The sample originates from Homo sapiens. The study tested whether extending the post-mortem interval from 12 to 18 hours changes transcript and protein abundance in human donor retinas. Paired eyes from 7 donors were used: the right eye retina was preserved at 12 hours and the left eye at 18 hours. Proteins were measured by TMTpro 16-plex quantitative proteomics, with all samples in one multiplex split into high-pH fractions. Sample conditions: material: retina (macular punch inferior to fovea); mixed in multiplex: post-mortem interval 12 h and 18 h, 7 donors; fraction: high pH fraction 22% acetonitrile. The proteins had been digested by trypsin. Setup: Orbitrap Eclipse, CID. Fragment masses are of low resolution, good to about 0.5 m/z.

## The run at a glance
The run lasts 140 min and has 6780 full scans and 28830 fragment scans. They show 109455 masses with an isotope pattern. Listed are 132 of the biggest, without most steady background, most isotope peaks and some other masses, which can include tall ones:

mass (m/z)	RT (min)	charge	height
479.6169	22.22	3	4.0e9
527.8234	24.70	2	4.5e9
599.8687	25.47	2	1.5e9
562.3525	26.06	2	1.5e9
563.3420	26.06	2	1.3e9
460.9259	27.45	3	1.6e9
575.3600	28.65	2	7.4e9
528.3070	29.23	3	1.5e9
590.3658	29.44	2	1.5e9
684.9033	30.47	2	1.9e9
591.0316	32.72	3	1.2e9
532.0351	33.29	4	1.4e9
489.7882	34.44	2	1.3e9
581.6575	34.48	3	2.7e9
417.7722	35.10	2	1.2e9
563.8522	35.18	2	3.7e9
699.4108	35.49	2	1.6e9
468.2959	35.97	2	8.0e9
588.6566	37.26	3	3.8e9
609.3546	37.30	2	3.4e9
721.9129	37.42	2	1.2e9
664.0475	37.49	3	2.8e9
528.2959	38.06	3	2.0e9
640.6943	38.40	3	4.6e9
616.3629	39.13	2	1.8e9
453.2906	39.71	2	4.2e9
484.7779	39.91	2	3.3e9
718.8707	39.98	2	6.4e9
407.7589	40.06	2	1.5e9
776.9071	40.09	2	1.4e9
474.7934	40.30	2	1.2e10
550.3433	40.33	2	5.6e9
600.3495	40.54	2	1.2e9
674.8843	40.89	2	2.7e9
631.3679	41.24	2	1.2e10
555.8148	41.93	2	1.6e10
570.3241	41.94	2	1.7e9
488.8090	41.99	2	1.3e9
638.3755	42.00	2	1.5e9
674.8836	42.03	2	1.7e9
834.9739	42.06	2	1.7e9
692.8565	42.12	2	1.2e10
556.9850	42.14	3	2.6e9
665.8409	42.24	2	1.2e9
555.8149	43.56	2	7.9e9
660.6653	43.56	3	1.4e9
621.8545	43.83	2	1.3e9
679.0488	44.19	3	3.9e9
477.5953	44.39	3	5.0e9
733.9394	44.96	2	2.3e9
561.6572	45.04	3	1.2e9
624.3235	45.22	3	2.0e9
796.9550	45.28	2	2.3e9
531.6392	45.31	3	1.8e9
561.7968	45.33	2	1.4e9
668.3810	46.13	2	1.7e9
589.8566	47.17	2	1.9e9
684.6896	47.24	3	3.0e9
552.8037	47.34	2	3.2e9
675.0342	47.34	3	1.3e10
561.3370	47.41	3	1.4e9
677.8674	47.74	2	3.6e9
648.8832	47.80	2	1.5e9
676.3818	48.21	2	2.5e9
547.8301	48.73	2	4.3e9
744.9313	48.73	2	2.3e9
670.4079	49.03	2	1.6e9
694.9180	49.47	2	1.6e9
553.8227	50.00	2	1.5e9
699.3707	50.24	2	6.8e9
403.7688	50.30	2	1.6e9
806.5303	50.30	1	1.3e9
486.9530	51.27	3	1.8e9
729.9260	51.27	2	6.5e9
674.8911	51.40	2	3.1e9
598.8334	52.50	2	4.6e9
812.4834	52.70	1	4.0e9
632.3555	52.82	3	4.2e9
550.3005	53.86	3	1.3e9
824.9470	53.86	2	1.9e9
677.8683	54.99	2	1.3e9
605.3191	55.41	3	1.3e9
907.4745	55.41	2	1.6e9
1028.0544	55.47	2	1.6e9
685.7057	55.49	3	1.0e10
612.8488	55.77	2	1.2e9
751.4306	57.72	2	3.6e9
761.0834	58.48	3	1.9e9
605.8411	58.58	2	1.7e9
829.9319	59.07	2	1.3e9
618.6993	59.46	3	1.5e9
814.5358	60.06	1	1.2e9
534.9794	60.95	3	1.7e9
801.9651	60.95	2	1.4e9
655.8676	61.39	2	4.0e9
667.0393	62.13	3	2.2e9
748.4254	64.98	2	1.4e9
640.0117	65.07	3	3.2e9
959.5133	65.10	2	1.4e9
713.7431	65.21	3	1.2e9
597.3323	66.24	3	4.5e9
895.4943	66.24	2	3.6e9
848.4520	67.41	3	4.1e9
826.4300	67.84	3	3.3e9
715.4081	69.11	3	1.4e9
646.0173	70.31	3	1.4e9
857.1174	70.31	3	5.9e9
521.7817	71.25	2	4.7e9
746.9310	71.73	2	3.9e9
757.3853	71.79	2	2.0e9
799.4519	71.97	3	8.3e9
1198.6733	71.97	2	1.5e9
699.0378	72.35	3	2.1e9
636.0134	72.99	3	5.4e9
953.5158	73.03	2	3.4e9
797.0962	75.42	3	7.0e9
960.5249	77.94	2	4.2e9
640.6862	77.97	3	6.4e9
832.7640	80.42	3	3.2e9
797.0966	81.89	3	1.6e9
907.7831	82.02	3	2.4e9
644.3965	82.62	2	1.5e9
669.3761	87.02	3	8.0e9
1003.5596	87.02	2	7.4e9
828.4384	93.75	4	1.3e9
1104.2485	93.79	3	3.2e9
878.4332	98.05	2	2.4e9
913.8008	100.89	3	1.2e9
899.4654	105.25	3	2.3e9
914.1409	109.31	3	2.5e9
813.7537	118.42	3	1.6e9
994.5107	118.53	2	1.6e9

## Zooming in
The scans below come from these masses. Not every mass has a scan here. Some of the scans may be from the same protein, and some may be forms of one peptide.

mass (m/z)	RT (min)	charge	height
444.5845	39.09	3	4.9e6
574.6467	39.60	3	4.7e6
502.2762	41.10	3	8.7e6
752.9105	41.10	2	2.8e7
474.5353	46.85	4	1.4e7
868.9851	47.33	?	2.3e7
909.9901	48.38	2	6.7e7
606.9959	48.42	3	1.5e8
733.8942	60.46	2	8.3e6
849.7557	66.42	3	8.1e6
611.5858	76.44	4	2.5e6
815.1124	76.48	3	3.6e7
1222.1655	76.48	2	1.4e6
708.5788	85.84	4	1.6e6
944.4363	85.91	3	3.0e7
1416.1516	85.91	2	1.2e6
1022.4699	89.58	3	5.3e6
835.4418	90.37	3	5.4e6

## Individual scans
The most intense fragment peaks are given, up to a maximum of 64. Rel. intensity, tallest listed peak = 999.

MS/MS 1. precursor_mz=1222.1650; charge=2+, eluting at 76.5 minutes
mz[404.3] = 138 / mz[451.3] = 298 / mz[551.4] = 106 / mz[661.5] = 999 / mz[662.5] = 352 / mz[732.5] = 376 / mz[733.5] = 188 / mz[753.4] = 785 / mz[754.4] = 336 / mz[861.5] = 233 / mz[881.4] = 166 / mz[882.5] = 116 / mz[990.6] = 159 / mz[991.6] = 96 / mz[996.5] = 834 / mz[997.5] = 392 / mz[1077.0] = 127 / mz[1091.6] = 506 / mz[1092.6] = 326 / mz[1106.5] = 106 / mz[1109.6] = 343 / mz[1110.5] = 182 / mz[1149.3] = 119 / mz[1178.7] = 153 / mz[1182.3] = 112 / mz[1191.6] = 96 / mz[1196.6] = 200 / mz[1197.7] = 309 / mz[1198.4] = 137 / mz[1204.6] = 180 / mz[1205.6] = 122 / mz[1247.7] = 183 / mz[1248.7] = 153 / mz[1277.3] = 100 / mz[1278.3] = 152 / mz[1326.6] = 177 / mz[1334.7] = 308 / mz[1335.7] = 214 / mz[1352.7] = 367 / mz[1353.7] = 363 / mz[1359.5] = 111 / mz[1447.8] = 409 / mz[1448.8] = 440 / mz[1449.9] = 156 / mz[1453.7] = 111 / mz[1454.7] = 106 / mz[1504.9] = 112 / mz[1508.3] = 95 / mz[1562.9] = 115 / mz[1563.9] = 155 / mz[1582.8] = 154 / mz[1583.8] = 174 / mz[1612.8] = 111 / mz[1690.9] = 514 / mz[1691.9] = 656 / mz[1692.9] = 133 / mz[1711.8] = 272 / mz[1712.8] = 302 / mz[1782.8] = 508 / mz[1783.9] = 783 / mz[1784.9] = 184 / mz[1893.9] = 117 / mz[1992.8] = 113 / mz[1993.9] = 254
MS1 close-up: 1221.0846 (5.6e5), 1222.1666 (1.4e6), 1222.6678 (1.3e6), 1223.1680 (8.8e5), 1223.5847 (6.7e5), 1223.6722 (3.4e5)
Best hit: [TMTpro]-VFSN[Deamidated]GADLSGVTEEAPLK[TMTpro]
Probability correct: 98%
From: Alpha-1-antitrypsin (SERPINA1, P01009)
Labelled peaks: y3 = 661.5, b7 = 996.5, b4 = 753.4, y14 isotope = 1691.9, y14 = 1690.9, b15 = 1782.8, y7 = 1091.6, y11 isotope = 1448.8, y11 = 1447.8, b7 isotope = 997.5, y4 = 732.5, b11 = 1352.7, b11 isotope = 1353.7, y3 isotope = 662.5, b8 = 1109.6, b4 isotope = 754.4, y7 isotope = 1092.6, y10 = 1334.7, b14 isotope = 1712.8, y1 = 451.3, b14 = 1711.8, y5 = 861.5, b9 = 1196.6, y4 isotope = 733.5, y9 = 1247.7, b8 isotope = 1110.5, b13 isotope = 1583.8, b6 = 881.4, y6 = 990.6, b13 = 1582.8, b9-H2O = 1178.7, y9 isotope = 1248.7, b1 = 404.3, b6 isotope = 882.5, y12 = 1562.9, b12 = 1453.7, b2 = 551.4, b12 isotope = 1454.7, y6 isotope = 991.6

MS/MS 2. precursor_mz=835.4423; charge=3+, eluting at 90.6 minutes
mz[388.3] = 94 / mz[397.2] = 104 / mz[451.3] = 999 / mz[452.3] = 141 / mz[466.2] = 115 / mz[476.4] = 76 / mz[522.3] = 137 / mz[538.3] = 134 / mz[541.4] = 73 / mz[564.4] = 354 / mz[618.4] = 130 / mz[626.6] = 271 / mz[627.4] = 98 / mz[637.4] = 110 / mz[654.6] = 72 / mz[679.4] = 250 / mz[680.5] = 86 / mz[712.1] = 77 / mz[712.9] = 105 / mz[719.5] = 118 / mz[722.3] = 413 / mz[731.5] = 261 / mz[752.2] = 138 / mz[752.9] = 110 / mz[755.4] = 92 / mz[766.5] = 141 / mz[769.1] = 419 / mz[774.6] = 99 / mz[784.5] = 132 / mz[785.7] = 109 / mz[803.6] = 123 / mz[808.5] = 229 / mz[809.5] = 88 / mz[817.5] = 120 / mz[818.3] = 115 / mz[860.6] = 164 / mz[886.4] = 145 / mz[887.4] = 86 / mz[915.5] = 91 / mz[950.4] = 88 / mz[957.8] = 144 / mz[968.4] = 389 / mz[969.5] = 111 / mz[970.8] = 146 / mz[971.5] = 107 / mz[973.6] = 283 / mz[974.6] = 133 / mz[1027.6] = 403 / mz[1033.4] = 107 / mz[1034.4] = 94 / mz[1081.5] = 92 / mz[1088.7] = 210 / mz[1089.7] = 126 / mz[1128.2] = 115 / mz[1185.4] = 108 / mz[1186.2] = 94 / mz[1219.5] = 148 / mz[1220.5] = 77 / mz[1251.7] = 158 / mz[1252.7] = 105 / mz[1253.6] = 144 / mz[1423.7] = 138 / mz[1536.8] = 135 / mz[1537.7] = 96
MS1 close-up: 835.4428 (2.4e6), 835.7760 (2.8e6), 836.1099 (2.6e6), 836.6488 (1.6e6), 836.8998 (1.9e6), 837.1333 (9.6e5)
Best hit: [TMTpro]-EALIEIDYGDLC[Carbamidomethyl]EDLK[TMTpro]
Probability correct: 99%
From: Structural maintenance of chromosomes protein 1A (SMC1A, Q14683)
Labelled peaks: y1 = 451.3, b11++ = 769.1, b15++ = 1027.6, y5 = 968.4, y2 = 564.4, b6 = 973.6, b8++ = 626.6, b4 = 731.5, y3 = 679.4, y4 = 808.5, b7 = 1088.7, b5 = 860.6, b8 = 1251.7, b14++ = 970.8, y8 = 1253.6, y1 isotope = 452.3, y10++ = 766.5, b10 = 1423.7, b11 = 1536.8, b6 isotope = 974.6, b3 = 618.4, b7 isotope = 1089.7, y5 isotope = 969.5, b8 isotope = 1252.7, b11 isotope = 1537.7, y6 = 1081.5, y4 isotope = 809.5, y3 isotope = 680.5, y6++ = 541.4

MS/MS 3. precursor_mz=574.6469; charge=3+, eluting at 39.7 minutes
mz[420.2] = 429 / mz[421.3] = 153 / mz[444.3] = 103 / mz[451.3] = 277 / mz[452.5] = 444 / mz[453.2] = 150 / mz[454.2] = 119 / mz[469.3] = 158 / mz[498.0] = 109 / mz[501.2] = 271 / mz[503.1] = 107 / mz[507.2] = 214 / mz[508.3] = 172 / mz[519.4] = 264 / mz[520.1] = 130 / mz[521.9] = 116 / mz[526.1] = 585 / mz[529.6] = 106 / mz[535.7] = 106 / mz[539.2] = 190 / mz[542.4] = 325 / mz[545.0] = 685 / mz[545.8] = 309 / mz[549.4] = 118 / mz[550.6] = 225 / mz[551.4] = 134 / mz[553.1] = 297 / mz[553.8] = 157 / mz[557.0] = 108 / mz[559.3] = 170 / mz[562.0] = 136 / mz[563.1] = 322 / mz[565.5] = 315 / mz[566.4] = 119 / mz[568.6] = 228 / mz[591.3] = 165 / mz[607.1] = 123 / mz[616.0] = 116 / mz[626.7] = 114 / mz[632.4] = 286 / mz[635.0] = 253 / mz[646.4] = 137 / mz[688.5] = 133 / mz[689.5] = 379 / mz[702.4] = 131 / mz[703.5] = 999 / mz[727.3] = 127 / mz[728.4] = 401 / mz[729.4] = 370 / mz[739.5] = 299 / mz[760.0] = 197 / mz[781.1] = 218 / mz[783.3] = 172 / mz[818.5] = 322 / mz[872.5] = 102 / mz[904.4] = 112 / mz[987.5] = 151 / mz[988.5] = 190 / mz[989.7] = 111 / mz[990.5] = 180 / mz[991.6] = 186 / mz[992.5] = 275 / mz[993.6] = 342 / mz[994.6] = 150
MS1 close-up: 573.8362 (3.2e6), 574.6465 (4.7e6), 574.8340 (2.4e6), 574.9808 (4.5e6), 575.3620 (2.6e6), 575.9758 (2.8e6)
Best hit: [TMTpro]-LTIGEGQQHHLGGA
Probability correct: 99%
From: Fibrinogen gamma chain (FGG, P02679)
Labelled peaks: b10++ = 703.5, b12+++ = 526.1, y9++ = 452.5, b4 = 689.5, b5 = 818.5, b3 = 632.4, b2 = 519.4, b9++ = 635.0, b11++ = 760.0, y6 = 591.3, y9 = 904.4

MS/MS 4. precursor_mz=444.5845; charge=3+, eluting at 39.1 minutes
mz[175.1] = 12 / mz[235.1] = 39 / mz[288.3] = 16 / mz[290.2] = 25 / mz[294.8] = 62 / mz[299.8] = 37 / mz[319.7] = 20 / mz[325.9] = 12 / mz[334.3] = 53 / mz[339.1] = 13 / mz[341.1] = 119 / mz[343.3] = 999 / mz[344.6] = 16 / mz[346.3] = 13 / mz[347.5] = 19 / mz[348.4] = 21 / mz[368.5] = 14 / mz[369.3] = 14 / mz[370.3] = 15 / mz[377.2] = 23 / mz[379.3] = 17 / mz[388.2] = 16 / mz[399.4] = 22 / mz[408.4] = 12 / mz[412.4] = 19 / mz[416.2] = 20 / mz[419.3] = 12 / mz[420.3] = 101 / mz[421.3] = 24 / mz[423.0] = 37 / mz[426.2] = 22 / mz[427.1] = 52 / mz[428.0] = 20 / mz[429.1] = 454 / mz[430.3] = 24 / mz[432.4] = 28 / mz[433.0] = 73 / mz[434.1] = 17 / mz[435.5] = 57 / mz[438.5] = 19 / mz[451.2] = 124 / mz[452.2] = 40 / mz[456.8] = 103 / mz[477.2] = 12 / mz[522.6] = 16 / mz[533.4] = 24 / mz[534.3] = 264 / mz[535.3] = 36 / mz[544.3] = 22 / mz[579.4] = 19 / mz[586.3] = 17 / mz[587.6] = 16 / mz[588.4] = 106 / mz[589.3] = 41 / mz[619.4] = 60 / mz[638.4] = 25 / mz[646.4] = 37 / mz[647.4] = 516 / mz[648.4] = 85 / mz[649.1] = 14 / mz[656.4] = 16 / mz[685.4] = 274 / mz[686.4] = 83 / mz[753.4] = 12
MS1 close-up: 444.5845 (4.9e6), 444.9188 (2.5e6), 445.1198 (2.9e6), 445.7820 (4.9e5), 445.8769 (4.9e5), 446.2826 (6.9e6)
Best hit: [TMTpro]-N[Deamidated]GGIPHYLR
Probability correct: 99%
From: CLIP-associating protein 1 (CLASP1, Q7Z460)
Labelled peaks: y5++ = 343.3, b4 = 647.4, y5 = 685.4, b3 = 534.3, y3 = 451.2, y4 = 588.4, y8++ = 456.8, b1 = 420.3, b4 isotope = 648.4, y5 isotope = 686.4, y4++ = 294.8, y4 isotope = 589.3, y3 isotope = 452.2, b3 isotope = 535.3, b1 isotope = 421.3

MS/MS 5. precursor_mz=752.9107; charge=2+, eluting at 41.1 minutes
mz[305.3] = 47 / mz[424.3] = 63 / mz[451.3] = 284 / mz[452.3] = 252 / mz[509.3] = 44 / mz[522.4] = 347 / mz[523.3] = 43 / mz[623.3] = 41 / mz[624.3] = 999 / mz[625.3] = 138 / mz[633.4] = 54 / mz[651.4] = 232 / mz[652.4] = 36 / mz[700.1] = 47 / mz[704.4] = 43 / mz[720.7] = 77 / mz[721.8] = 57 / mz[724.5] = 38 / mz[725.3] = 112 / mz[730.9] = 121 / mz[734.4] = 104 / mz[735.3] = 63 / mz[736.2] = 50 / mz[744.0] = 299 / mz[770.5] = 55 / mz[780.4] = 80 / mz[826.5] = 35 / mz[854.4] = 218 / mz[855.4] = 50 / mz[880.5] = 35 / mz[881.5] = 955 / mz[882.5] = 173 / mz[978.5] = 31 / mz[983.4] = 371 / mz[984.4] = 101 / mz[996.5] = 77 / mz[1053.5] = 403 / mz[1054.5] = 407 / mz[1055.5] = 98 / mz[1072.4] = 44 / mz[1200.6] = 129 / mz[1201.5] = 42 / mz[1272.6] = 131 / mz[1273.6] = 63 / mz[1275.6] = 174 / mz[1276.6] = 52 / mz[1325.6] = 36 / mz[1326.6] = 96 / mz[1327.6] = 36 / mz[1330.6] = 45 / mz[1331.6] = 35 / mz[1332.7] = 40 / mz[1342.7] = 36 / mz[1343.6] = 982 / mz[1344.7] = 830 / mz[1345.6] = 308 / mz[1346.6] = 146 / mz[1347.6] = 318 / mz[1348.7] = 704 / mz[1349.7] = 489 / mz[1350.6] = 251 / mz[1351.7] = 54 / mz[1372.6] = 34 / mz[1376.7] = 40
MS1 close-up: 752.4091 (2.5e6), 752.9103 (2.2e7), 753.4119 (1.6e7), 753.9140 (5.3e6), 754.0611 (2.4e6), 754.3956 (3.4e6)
Best hit: [TMTpro]-FGDTEEAK[TMTpro]
Probability correct: 99%
From: Alpha-1-antitrypsin (SERPINA1, P01009)
Labelled peaks: b3 = 624.3, y5 = 881.5, b7 = 1054.5, y7 = 1053.5, b6 = 983.4, y2 = 522.4, prec-H2O++ = 744.0, y1 = 451.3, b1 = 452.3, y3 = 651.4, b5 = 854.4, y5 isotope = 882.5, b3 isotope = 625.3, b4 = 725.3, b6 isotope = 984.4, b7 isotope = 1055.5, y4 = 780.4, y6 = 996.5, a1 = 424.3, y3-H2O = 633.4, b5 isotope = 855.4, b2 = 509.3, y2 isotope = 523.3, y3 isotope = 652.4, y6-H2O = 978.5

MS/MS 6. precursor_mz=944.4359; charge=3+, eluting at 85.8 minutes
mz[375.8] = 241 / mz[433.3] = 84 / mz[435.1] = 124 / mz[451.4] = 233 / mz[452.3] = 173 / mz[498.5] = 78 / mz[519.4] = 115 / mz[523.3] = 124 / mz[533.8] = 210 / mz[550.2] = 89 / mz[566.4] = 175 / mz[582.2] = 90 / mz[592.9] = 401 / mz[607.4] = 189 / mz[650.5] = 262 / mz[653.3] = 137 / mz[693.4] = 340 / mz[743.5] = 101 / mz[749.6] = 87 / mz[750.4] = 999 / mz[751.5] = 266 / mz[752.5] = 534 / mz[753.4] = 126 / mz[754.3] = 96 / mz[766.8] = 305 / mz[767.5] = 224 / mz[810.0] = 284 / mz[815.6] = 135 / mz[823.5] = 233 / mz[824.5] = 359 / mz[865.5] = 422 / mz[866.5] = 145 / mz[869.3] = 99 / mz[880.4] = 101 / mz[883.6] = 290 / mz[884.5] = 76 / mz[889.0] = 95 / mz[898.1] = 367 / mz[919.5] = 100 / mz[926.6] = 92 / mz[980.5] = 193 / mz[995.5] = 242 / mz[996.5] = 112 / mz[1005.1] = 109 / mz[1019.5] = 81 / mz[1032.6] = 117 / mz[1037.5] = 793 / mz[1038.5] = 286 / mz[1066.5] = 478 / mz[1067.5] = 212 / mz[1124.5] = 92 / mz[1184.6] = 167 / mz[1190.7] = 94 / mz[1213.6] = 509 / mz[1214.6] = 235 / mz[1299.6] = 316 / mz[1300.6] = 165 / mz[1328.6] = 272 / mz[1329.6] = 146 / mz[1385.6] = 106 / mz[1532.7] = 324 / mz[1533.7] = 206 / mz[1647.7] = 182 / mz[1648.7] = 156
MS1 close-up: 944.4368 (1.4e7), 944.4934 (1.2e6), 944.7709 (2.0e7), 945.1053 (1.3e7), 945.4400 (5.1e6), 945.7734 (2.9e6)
Best hit: [TMTpro]-FAGGDAGDAFDGFDFGDDPSDK[TMTpro]
Probability correct: 99%
From: Fibrinogen gamma chain (FGG, P02679)
Labelled peaks: y4 = 750.4, y7 = 1037.5, y11++ = 752.5, b10 = 1213.6, b9 = 1066.5, y5 = 865.5, y8++ = 592.9, b15++ = 898.1, b14++ = 824.5, b12++ = 693.4, b13 = 1532.7, y9 = 1299.6, b13++ = 766.8, y13++ = 883.6, y7 isotope = 1038.5, y12++ = 810.0, b11 = 1328.6, y4 isotope = 751.5, y9++ = 650.5, b8 = 995.5, y4++ = 375.8, b10 isotope = 1214.6, y1 = 451.4, b6 = 823.5, b9 isotope = 1067.5, b13 isotope = 1533.7, y6 = 980.5, b14 = 1647.7, y2 = 566.4, y8 = 1184.6, y9 isotope = 1300.6, b14 isotope = 1648.7, b11 isotope = 1329.6, y5 isotope = 866.5, y3 = 653.3, b14-H2O++ = 815.6, b2 = 523.3, b18-H2O++ = 1032.6, y7++ = 519.4, b8 isotope = 996.5, y16++ = 1005.1, b12 = 1385.6, b7 = 880.4, y11-H2O++ = 743.5, b15-H2O++ = 889.0, y21++ = 1190.7, b20-H2O++ = 1124.5, b16++ = 926.6, y1-H2O or y5++ = 433.3, y7-H2O = 1019.5, b8++ = 498.5

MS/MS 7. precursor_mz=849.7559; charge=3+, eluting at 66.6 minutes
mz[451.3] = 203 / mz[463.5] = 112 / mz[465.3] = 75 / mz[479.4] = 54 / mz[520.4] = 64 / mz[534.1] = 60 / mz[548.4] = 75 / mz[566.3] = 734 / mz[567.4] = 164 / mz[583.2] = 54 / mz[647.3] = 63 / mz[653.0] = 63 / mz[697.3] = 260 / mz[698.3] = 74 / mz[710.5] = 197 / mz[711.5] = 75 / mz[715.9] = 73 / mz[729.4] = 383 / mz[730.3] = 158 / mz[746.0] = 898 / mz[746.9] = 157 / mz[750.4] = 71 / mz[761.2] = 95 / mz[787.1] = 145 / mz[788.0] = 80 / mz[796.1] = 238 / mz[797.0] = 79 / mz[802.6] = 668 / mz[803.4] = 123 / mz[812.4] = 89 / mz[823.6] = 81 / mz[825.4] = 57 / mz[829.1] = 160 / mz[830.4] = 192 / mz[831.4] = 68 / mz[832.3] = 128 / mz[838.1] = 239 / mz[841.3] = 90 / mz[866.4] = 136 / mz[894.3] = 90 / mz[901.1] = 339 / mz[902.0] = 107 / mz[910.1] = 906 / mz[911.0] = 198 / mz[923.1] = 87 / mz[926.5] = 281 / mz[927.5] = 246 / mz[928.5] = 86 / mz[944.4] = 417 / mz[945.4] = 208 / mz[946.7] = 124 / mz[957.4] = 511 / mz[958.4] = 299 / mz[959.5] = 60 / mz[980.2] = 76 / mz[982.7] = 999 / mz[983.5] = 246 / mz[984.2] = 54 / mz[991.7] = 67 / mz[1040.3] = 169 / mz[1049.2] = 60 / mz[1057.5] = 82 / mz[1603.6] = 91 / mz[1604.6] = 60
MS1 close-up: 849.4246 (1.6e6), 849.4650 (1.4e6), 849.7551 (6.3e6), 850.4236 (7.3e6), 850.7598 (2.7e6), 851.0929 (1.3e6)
Best hit: [TMTpro]-DYNPYPYSDAINTYDK[TMTpro]
Probability correct: 99%
From: CLIP-associating protein 1 (CLASP1, Q7Z460)
Labelled peaks: b13++ = 910.1, b10++ = 746.0, y2 = 566.3, b11++ = 802.6, b5 = 957.4, y5 = 944.4, y3 = 729.4, b13-H2O++ = 901.1, b5 isotope = 958.4, b3 = 697.3, y14++ = 983.5, y11++ = 796.1, y5 isotope = 945.4, y1 = 451.3, b9++ = 710.5, y4 = 830.4, y2 isotope = 567.4, y3 isotope = 730.3, y11-H2O++ = 787.1, b11 = 1603.6, y4-H2O = 812.4, y6 = 1057.5, y2-H2O = 548.4, b3 isotope = 698.3, y4 isotope = 831.4, b14++ = 991.7, b8++ = 653.0, b15++ = 1049.2, b11 isotope = 1604.6, b2 = 583.2, b5++ = 479.4

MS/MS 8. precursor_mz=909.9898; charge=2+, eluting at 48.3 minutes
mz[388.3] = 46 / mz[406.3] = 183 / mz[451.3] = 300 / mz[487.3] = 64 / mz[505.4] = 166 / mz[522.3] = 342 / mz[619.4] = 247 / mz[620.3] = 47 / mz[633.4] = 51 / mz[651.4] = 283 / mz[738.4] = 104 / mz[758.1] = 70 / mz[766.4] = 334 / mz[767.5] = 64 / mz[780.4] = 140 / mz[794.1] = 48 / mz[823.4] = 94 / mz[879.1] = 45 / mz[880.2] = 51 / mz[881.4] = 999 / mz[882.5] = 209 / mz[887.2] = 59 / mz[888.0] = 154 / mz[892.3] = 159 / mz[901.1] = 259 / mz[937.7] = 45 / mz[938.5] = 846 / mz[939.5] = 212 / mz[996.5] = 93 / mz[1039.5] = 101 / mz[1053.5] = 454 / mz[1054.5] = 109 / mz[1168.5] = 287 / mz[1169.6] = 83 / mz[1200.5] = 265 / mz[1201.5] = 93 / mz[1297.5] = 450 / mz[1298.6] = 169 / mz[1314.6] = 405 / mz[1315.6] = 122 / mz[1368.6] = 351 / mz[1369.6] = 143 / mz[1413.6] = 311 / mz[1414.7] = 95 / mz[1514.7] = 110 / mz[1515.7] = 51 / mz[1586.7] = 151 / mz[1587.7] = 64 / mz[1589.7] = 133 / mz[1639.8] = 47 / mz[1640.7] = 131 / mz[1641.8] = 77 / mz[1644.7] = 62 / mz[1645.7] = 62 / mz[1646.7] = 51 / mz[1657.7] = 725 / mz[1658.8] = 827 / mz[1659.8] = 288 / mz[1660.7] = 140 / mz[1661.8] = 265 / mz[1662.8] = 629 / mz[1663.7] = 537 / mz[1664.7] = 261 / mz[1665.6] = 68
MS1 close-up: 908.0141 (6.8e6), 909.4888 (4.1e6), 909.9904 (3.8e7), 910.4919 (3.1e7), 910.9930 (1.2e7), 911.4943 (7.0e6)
Against scan 5, this peptide measures about 314.16 Da heavier. The peaks in common include scan 5's y1, y2, y3, y4, y5, y6 and y7. Moved by the same mass: scan 5's b1 to 766.4 (b4 here), b2 to 823.4 (b5 here), b3 to 938.5 (b6 here), b4 to 1039.5 (b7 here), b5 to 1168.5 (b8 here).
Best hit: [TMTpro]-TVNFGDTEEAK[TMTpro]
Probability correct: 99%
From: Alpha-1-antitrypsin (SERPINA1, P01009)
Labelled peaks: y5 = 881.4, b6 = 938.5, y7 = 1053.5, b9 = 1297.5, y9 = 1314.6, b10 = 1368.6, y2 = 522.3, b4 = 766.4, y10 = 1413.6, y1 = 451.3, b8 = 1168.5, y3 = 651.4, y8 = 1200.5, prec-H2O++ = 901.1, b3 = 619.4, b6 isotope = 939.5, y5 isotope = 882.5, b1 = 406.3, b9 isotope = 1298.6, b2 = 505.4, b10 isotope = 1369.6, y4 = 780.4, y9 isotope = 1315.6, y7 isotope = 1054.5, a4 = 738.4, b7 = 1039.5, y10 isotope = 1414.7, b5 = 823.4, y6 = 996.5, y8 isotope = 1201.5, b8 isotope = 1169.6, b2-H2O = 487.3, b4 isotope = 767.5, y3-H2O = 633.4, b3 isotope = 620.3

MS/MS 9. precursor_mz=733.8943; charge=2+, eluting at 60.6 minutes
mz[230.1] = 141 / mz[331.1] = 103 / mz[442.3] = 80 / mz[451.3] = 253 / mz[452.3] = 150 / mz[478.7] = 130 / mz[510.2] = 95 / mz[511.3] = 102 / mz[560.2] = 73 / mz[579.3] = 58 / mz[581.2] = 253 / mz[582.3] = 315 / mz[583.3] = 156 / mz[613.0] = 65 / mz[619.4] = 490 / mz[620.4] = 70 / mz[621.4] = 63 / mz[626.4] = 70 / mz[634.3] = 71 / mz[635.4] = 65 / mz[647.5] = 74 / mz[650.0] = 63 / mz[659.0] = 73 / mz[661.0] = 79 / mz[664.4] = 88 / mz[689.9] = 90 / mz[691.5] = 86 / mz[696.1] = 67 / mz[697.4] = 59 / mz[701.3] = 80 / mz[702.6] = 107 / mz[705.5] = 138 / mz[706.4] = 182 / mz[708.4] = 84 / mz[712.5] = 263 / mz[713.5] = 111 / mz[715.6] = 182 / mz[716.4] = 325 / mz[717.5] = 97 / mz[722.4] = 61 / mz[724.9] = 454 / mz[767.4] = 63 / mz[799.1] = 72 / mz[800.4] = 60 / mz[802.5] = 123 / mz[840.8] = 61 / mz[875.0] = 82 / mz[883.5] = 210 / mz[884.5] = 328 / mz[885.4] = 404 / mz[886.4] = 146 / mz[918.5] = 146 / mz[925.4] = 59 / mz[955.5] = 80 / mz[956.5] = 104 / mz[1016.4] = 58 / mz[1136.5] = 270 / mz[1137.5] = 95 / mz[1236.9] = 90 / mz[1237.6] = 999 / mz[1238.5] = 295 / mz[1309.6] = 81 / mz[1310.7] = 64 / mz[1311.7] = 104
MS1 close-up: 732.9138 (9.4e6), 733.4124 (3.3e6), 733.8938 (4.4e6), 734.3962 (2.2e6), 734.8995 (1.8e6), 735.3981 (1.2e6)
Best hit: [TMTpro]-FIVDQTQTPN
Probability correct: 95%
From: CLIP-associating protein 1 (CLASP1, Q7Z460)
Labelled peaks: b8 = 1237.6, prec-H2O++ = 724.9, y8-NH3 = 885.4, b8 isotope = 1238.5, b7 = 1136.5, y8-NH3 isotope = 886.4, y2 = 230.1, y3 = 331.1, b7 isotope = 1137.5, b3 = 664.4, y4-NH3 = 442.3, b3-NH3 = 647.5, y5 = 560.2

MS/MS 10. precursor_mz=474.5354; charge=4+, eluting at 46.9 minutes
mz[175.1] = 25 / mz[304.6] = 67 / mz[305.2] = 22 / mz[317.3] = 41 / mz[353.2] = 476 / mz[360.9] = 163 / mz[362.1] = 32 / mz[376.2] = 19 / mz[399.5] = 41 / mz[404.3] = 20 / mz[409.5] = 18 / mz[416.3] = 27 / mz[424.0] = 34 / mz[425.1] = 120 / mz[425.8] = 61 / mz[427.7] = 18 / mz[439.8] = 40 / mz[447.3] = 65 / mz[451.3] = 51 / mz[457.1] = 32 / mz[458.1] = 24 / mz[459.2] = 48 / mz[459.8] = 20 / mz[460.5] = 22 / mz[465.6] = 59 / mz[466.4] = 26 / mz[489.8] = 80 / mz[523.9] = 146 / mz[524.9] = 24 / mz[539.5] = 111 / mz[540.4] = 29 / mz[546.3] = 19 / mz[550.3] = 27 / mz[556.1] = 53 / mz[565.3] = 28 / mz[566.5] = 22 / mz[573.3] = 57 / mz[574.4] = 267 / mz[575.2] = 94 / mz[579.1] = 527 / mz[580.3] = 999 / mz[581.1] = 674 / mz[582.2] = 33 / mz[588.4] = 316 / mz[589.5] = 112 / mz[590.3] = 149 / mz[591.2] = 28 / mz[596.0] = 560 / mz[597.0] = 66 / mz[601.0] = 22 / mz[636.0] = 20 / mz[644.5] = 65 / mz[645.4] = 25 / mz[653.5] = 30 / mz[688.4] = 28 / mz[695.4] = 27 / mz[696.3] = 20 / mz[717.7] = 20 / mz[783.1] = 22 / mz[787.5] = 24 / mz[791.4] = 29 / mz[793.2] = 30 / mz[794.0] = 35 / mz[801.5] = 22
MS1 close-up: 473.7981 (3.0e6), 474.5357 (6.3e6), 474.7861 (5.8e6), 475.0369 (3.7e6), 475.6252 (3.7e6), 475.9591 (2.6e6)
Best hit: [TMTpro]-REDLVEEIK[TMTpro]R
Probability correct: 99%
From: Histidine--tRNA ligase, cytoplasmic (HARS1, P12081)
Labelled peaks: y7++ = 596.0, b3++ = 353.2, b7++ = 588.4, b9+++ = 574.4, y3++ = 360.9, b2 = 590.3, b6++ = 523.9, y4++ = 425.1, y6++ = 539.5, y5++ = 489.8, y8++ = 653.5, b2 isotope = 591.2, y1 = 175.1

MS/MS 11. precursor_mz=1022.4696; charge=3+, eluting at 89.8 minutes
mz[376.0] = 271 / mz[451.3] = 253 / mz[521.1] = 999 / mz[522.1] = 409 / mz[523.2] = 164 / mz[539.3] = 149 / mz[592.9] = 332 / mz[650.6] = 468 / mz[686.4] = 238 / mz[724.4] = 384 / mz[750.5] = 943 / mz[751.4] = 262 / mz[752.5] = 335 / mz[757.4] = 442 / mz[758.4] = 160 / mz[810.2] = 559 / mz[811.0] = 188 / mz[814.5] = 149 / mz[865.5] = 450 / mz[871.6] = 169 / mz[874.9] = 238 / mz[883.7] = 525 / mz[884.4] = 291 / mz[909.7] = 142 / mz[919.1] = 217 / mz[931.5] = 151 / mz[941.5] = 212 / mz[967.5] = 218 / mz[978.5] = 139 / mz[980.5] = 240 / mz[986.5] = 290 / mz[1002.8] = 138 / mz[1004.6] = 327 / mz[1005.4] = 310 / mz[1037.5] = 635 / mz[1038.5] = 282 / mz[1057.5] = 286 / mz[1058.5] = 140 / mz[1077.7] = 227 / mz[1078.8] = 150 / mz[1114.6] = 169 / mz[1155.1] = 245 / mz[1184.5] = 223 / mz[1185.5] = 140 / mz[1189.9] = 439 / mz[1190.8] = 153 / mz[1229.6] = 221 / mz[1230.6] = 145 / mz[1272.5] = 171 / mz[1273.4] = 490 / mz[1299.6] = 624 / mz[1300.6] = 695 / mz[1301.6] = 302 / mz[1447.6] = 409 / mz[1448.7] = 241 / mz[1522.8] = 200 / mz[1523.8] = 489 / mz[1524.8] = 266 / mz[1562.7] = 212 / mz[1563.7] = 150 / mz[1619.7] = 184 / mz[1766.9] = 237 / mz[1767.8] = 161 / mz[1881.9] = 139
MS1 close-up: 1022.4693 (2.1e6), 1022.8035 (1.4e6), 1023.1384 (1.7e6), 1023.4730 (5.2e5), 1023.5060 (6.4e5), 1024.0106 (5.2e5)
Relative to scan 6, this peptide measures about 234.10 Da heavier. The peaks in common include that scan's y4++, y5, y6, y7, y8, y8++, y9 and y11++. Moved by the same mass: that scan's b2 to 757.4 (b4 here), b6 to 1057.5 (b8 here), b7 to 1114.6 (b9 here), b8 to 1229.6 (b10 here), b9 to 1300.6 (b11 here).
Best hit: [TMTpro]-AYFAGGDAGDAFDGFDFGDDPSDK[TMTpro]
Probability correct: 99%
From: Fibrinogen gamma chain (FGG, P02679)
Labelled peaks: y4 = 750.5, b11 = 1300.6, y7 = 1037.5, y9 = 1299.6, y12++ or b14++ = 810.2, y13++ or b15++ = 883.7, y5 = 865.5, b4 = 757.4, b12 = 1447.6, b12++ = 724.4, y11++ = 752.5, y8++ = 592.9, b11 isotope = 1301.6, b7 = 986.5, b8 = 1057.5, y7 isotope = 1038.5, y4++ = 376.0, y4 isotope = 751.4, y1 = 451.3, y20++ = 1155.1, b12 isotope = 1448.7, y6 = 980.5, b3 = 686.4, b15 = 1766.9, y8 = 1184.5, b10 = 1229.6, y15-H2O++ = 967.5, y14++ = 919.1, b13 = 1562.7, b16++ = 941.5, b14 = 1619.7, b6 = 871.6, b9 = 1114.6, b15 isotope = 1767.8, b4 isotope = 758.4, b13 isotope = 1563.7, b5 = 814.5, b2 = 539.3, b10 isotope = 1230.6, b8 isotope = 1058.5, y8 isotope = 1185.5, b16 = 1881.9

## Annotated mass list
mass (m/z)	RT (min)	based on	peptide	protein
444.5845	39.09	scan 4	[TMTpro]-N[Deamidated]GGIPHYLR	CLASP1
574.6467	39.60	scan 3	[TMTpro]-LTIGEGQQHHLGGA	FGG
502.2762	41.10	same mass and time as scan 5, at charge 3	[TMTpro]-FGDTEEAK[TMTpro]	SERPINA1
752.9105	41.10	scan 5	[TMTpro]-FGDTEEAK[TMTpro]	SERPINA1
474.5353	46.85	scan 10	[TMTpro]-REDLVEEIK[TMTpro]R	HARS1
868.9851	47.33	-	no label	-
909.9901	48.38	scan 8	[TMTpro]-TVNFGDTEEAK[TMTpro]	SERPINA1
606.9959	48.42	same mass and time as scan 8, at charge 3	[TMTpro]-TVNFGDTEEAK[TMTpro]	SERPINA1
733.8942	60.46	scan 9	[TMTpro]-FIVDQTQTPN	CLASP1
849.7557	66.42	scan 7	[TMTpro]-DYNPYPYSDAINTYDK[TMTpro]	CLASP1
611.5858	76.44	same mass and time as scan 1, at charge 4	[TMTpro]-VFSN[Deamidated]GADLSGVTEEAPLK[TMTpro]	SERPINA1
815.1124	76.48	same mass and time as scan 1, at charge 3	[TMTpro]-VFSN[Deamidated]GADLSGVTEEAPLK[TMTpro]	SERPINA1
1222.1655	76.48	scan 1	[TMTpro]-VFSN[Deamidated]GADLSGVTEEAPLK[TMTpro]	SERPINA1
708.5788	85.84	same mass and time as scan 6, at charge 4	[TMTpro]-FAGGDAGDAFDGFDFGDDPSDK[TMTpro]	FGG
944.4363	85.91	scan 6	[TMTpro]-FAGGDAGDAFDGFDFGDDPSDK[TMTpro]	FGG
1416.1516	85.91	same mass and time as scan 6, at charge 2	[TMTpro]-FAGGDAGDAFDGFDFGDDPSDK[TMTpro]	FGG
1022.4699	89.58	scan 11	[TMTpro]-AYFAGGDAGDAFDGFDFGDDPSDK[TMTpro]	FGG
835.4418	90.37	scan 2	[TMTpro]-EALIEIDYGDLC[Carbamidomethyl]EDLK[TMTpro]	SMC1A

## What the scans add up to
- Scans 1, 5 and 8: 3 peptides of Alpha-1-antitrypsin (SERPINA1, P01009). These scans cover residues 168-178 and 335-352 of its 418 residues.
- Scans 3, 6 and 11: 3 peptides of Fibrinogen gamma chain (FGG, P02679). These scans cover residues 305-328 and 418-431 of its 453 residues.
- Scans 4, 7 and 9: 3 peptides of CLIP-associating protein 1 (CLASP1, Q7Z460). These scans cover residues 844-852, 982-991 and 1263-1278 of its 1538 residues.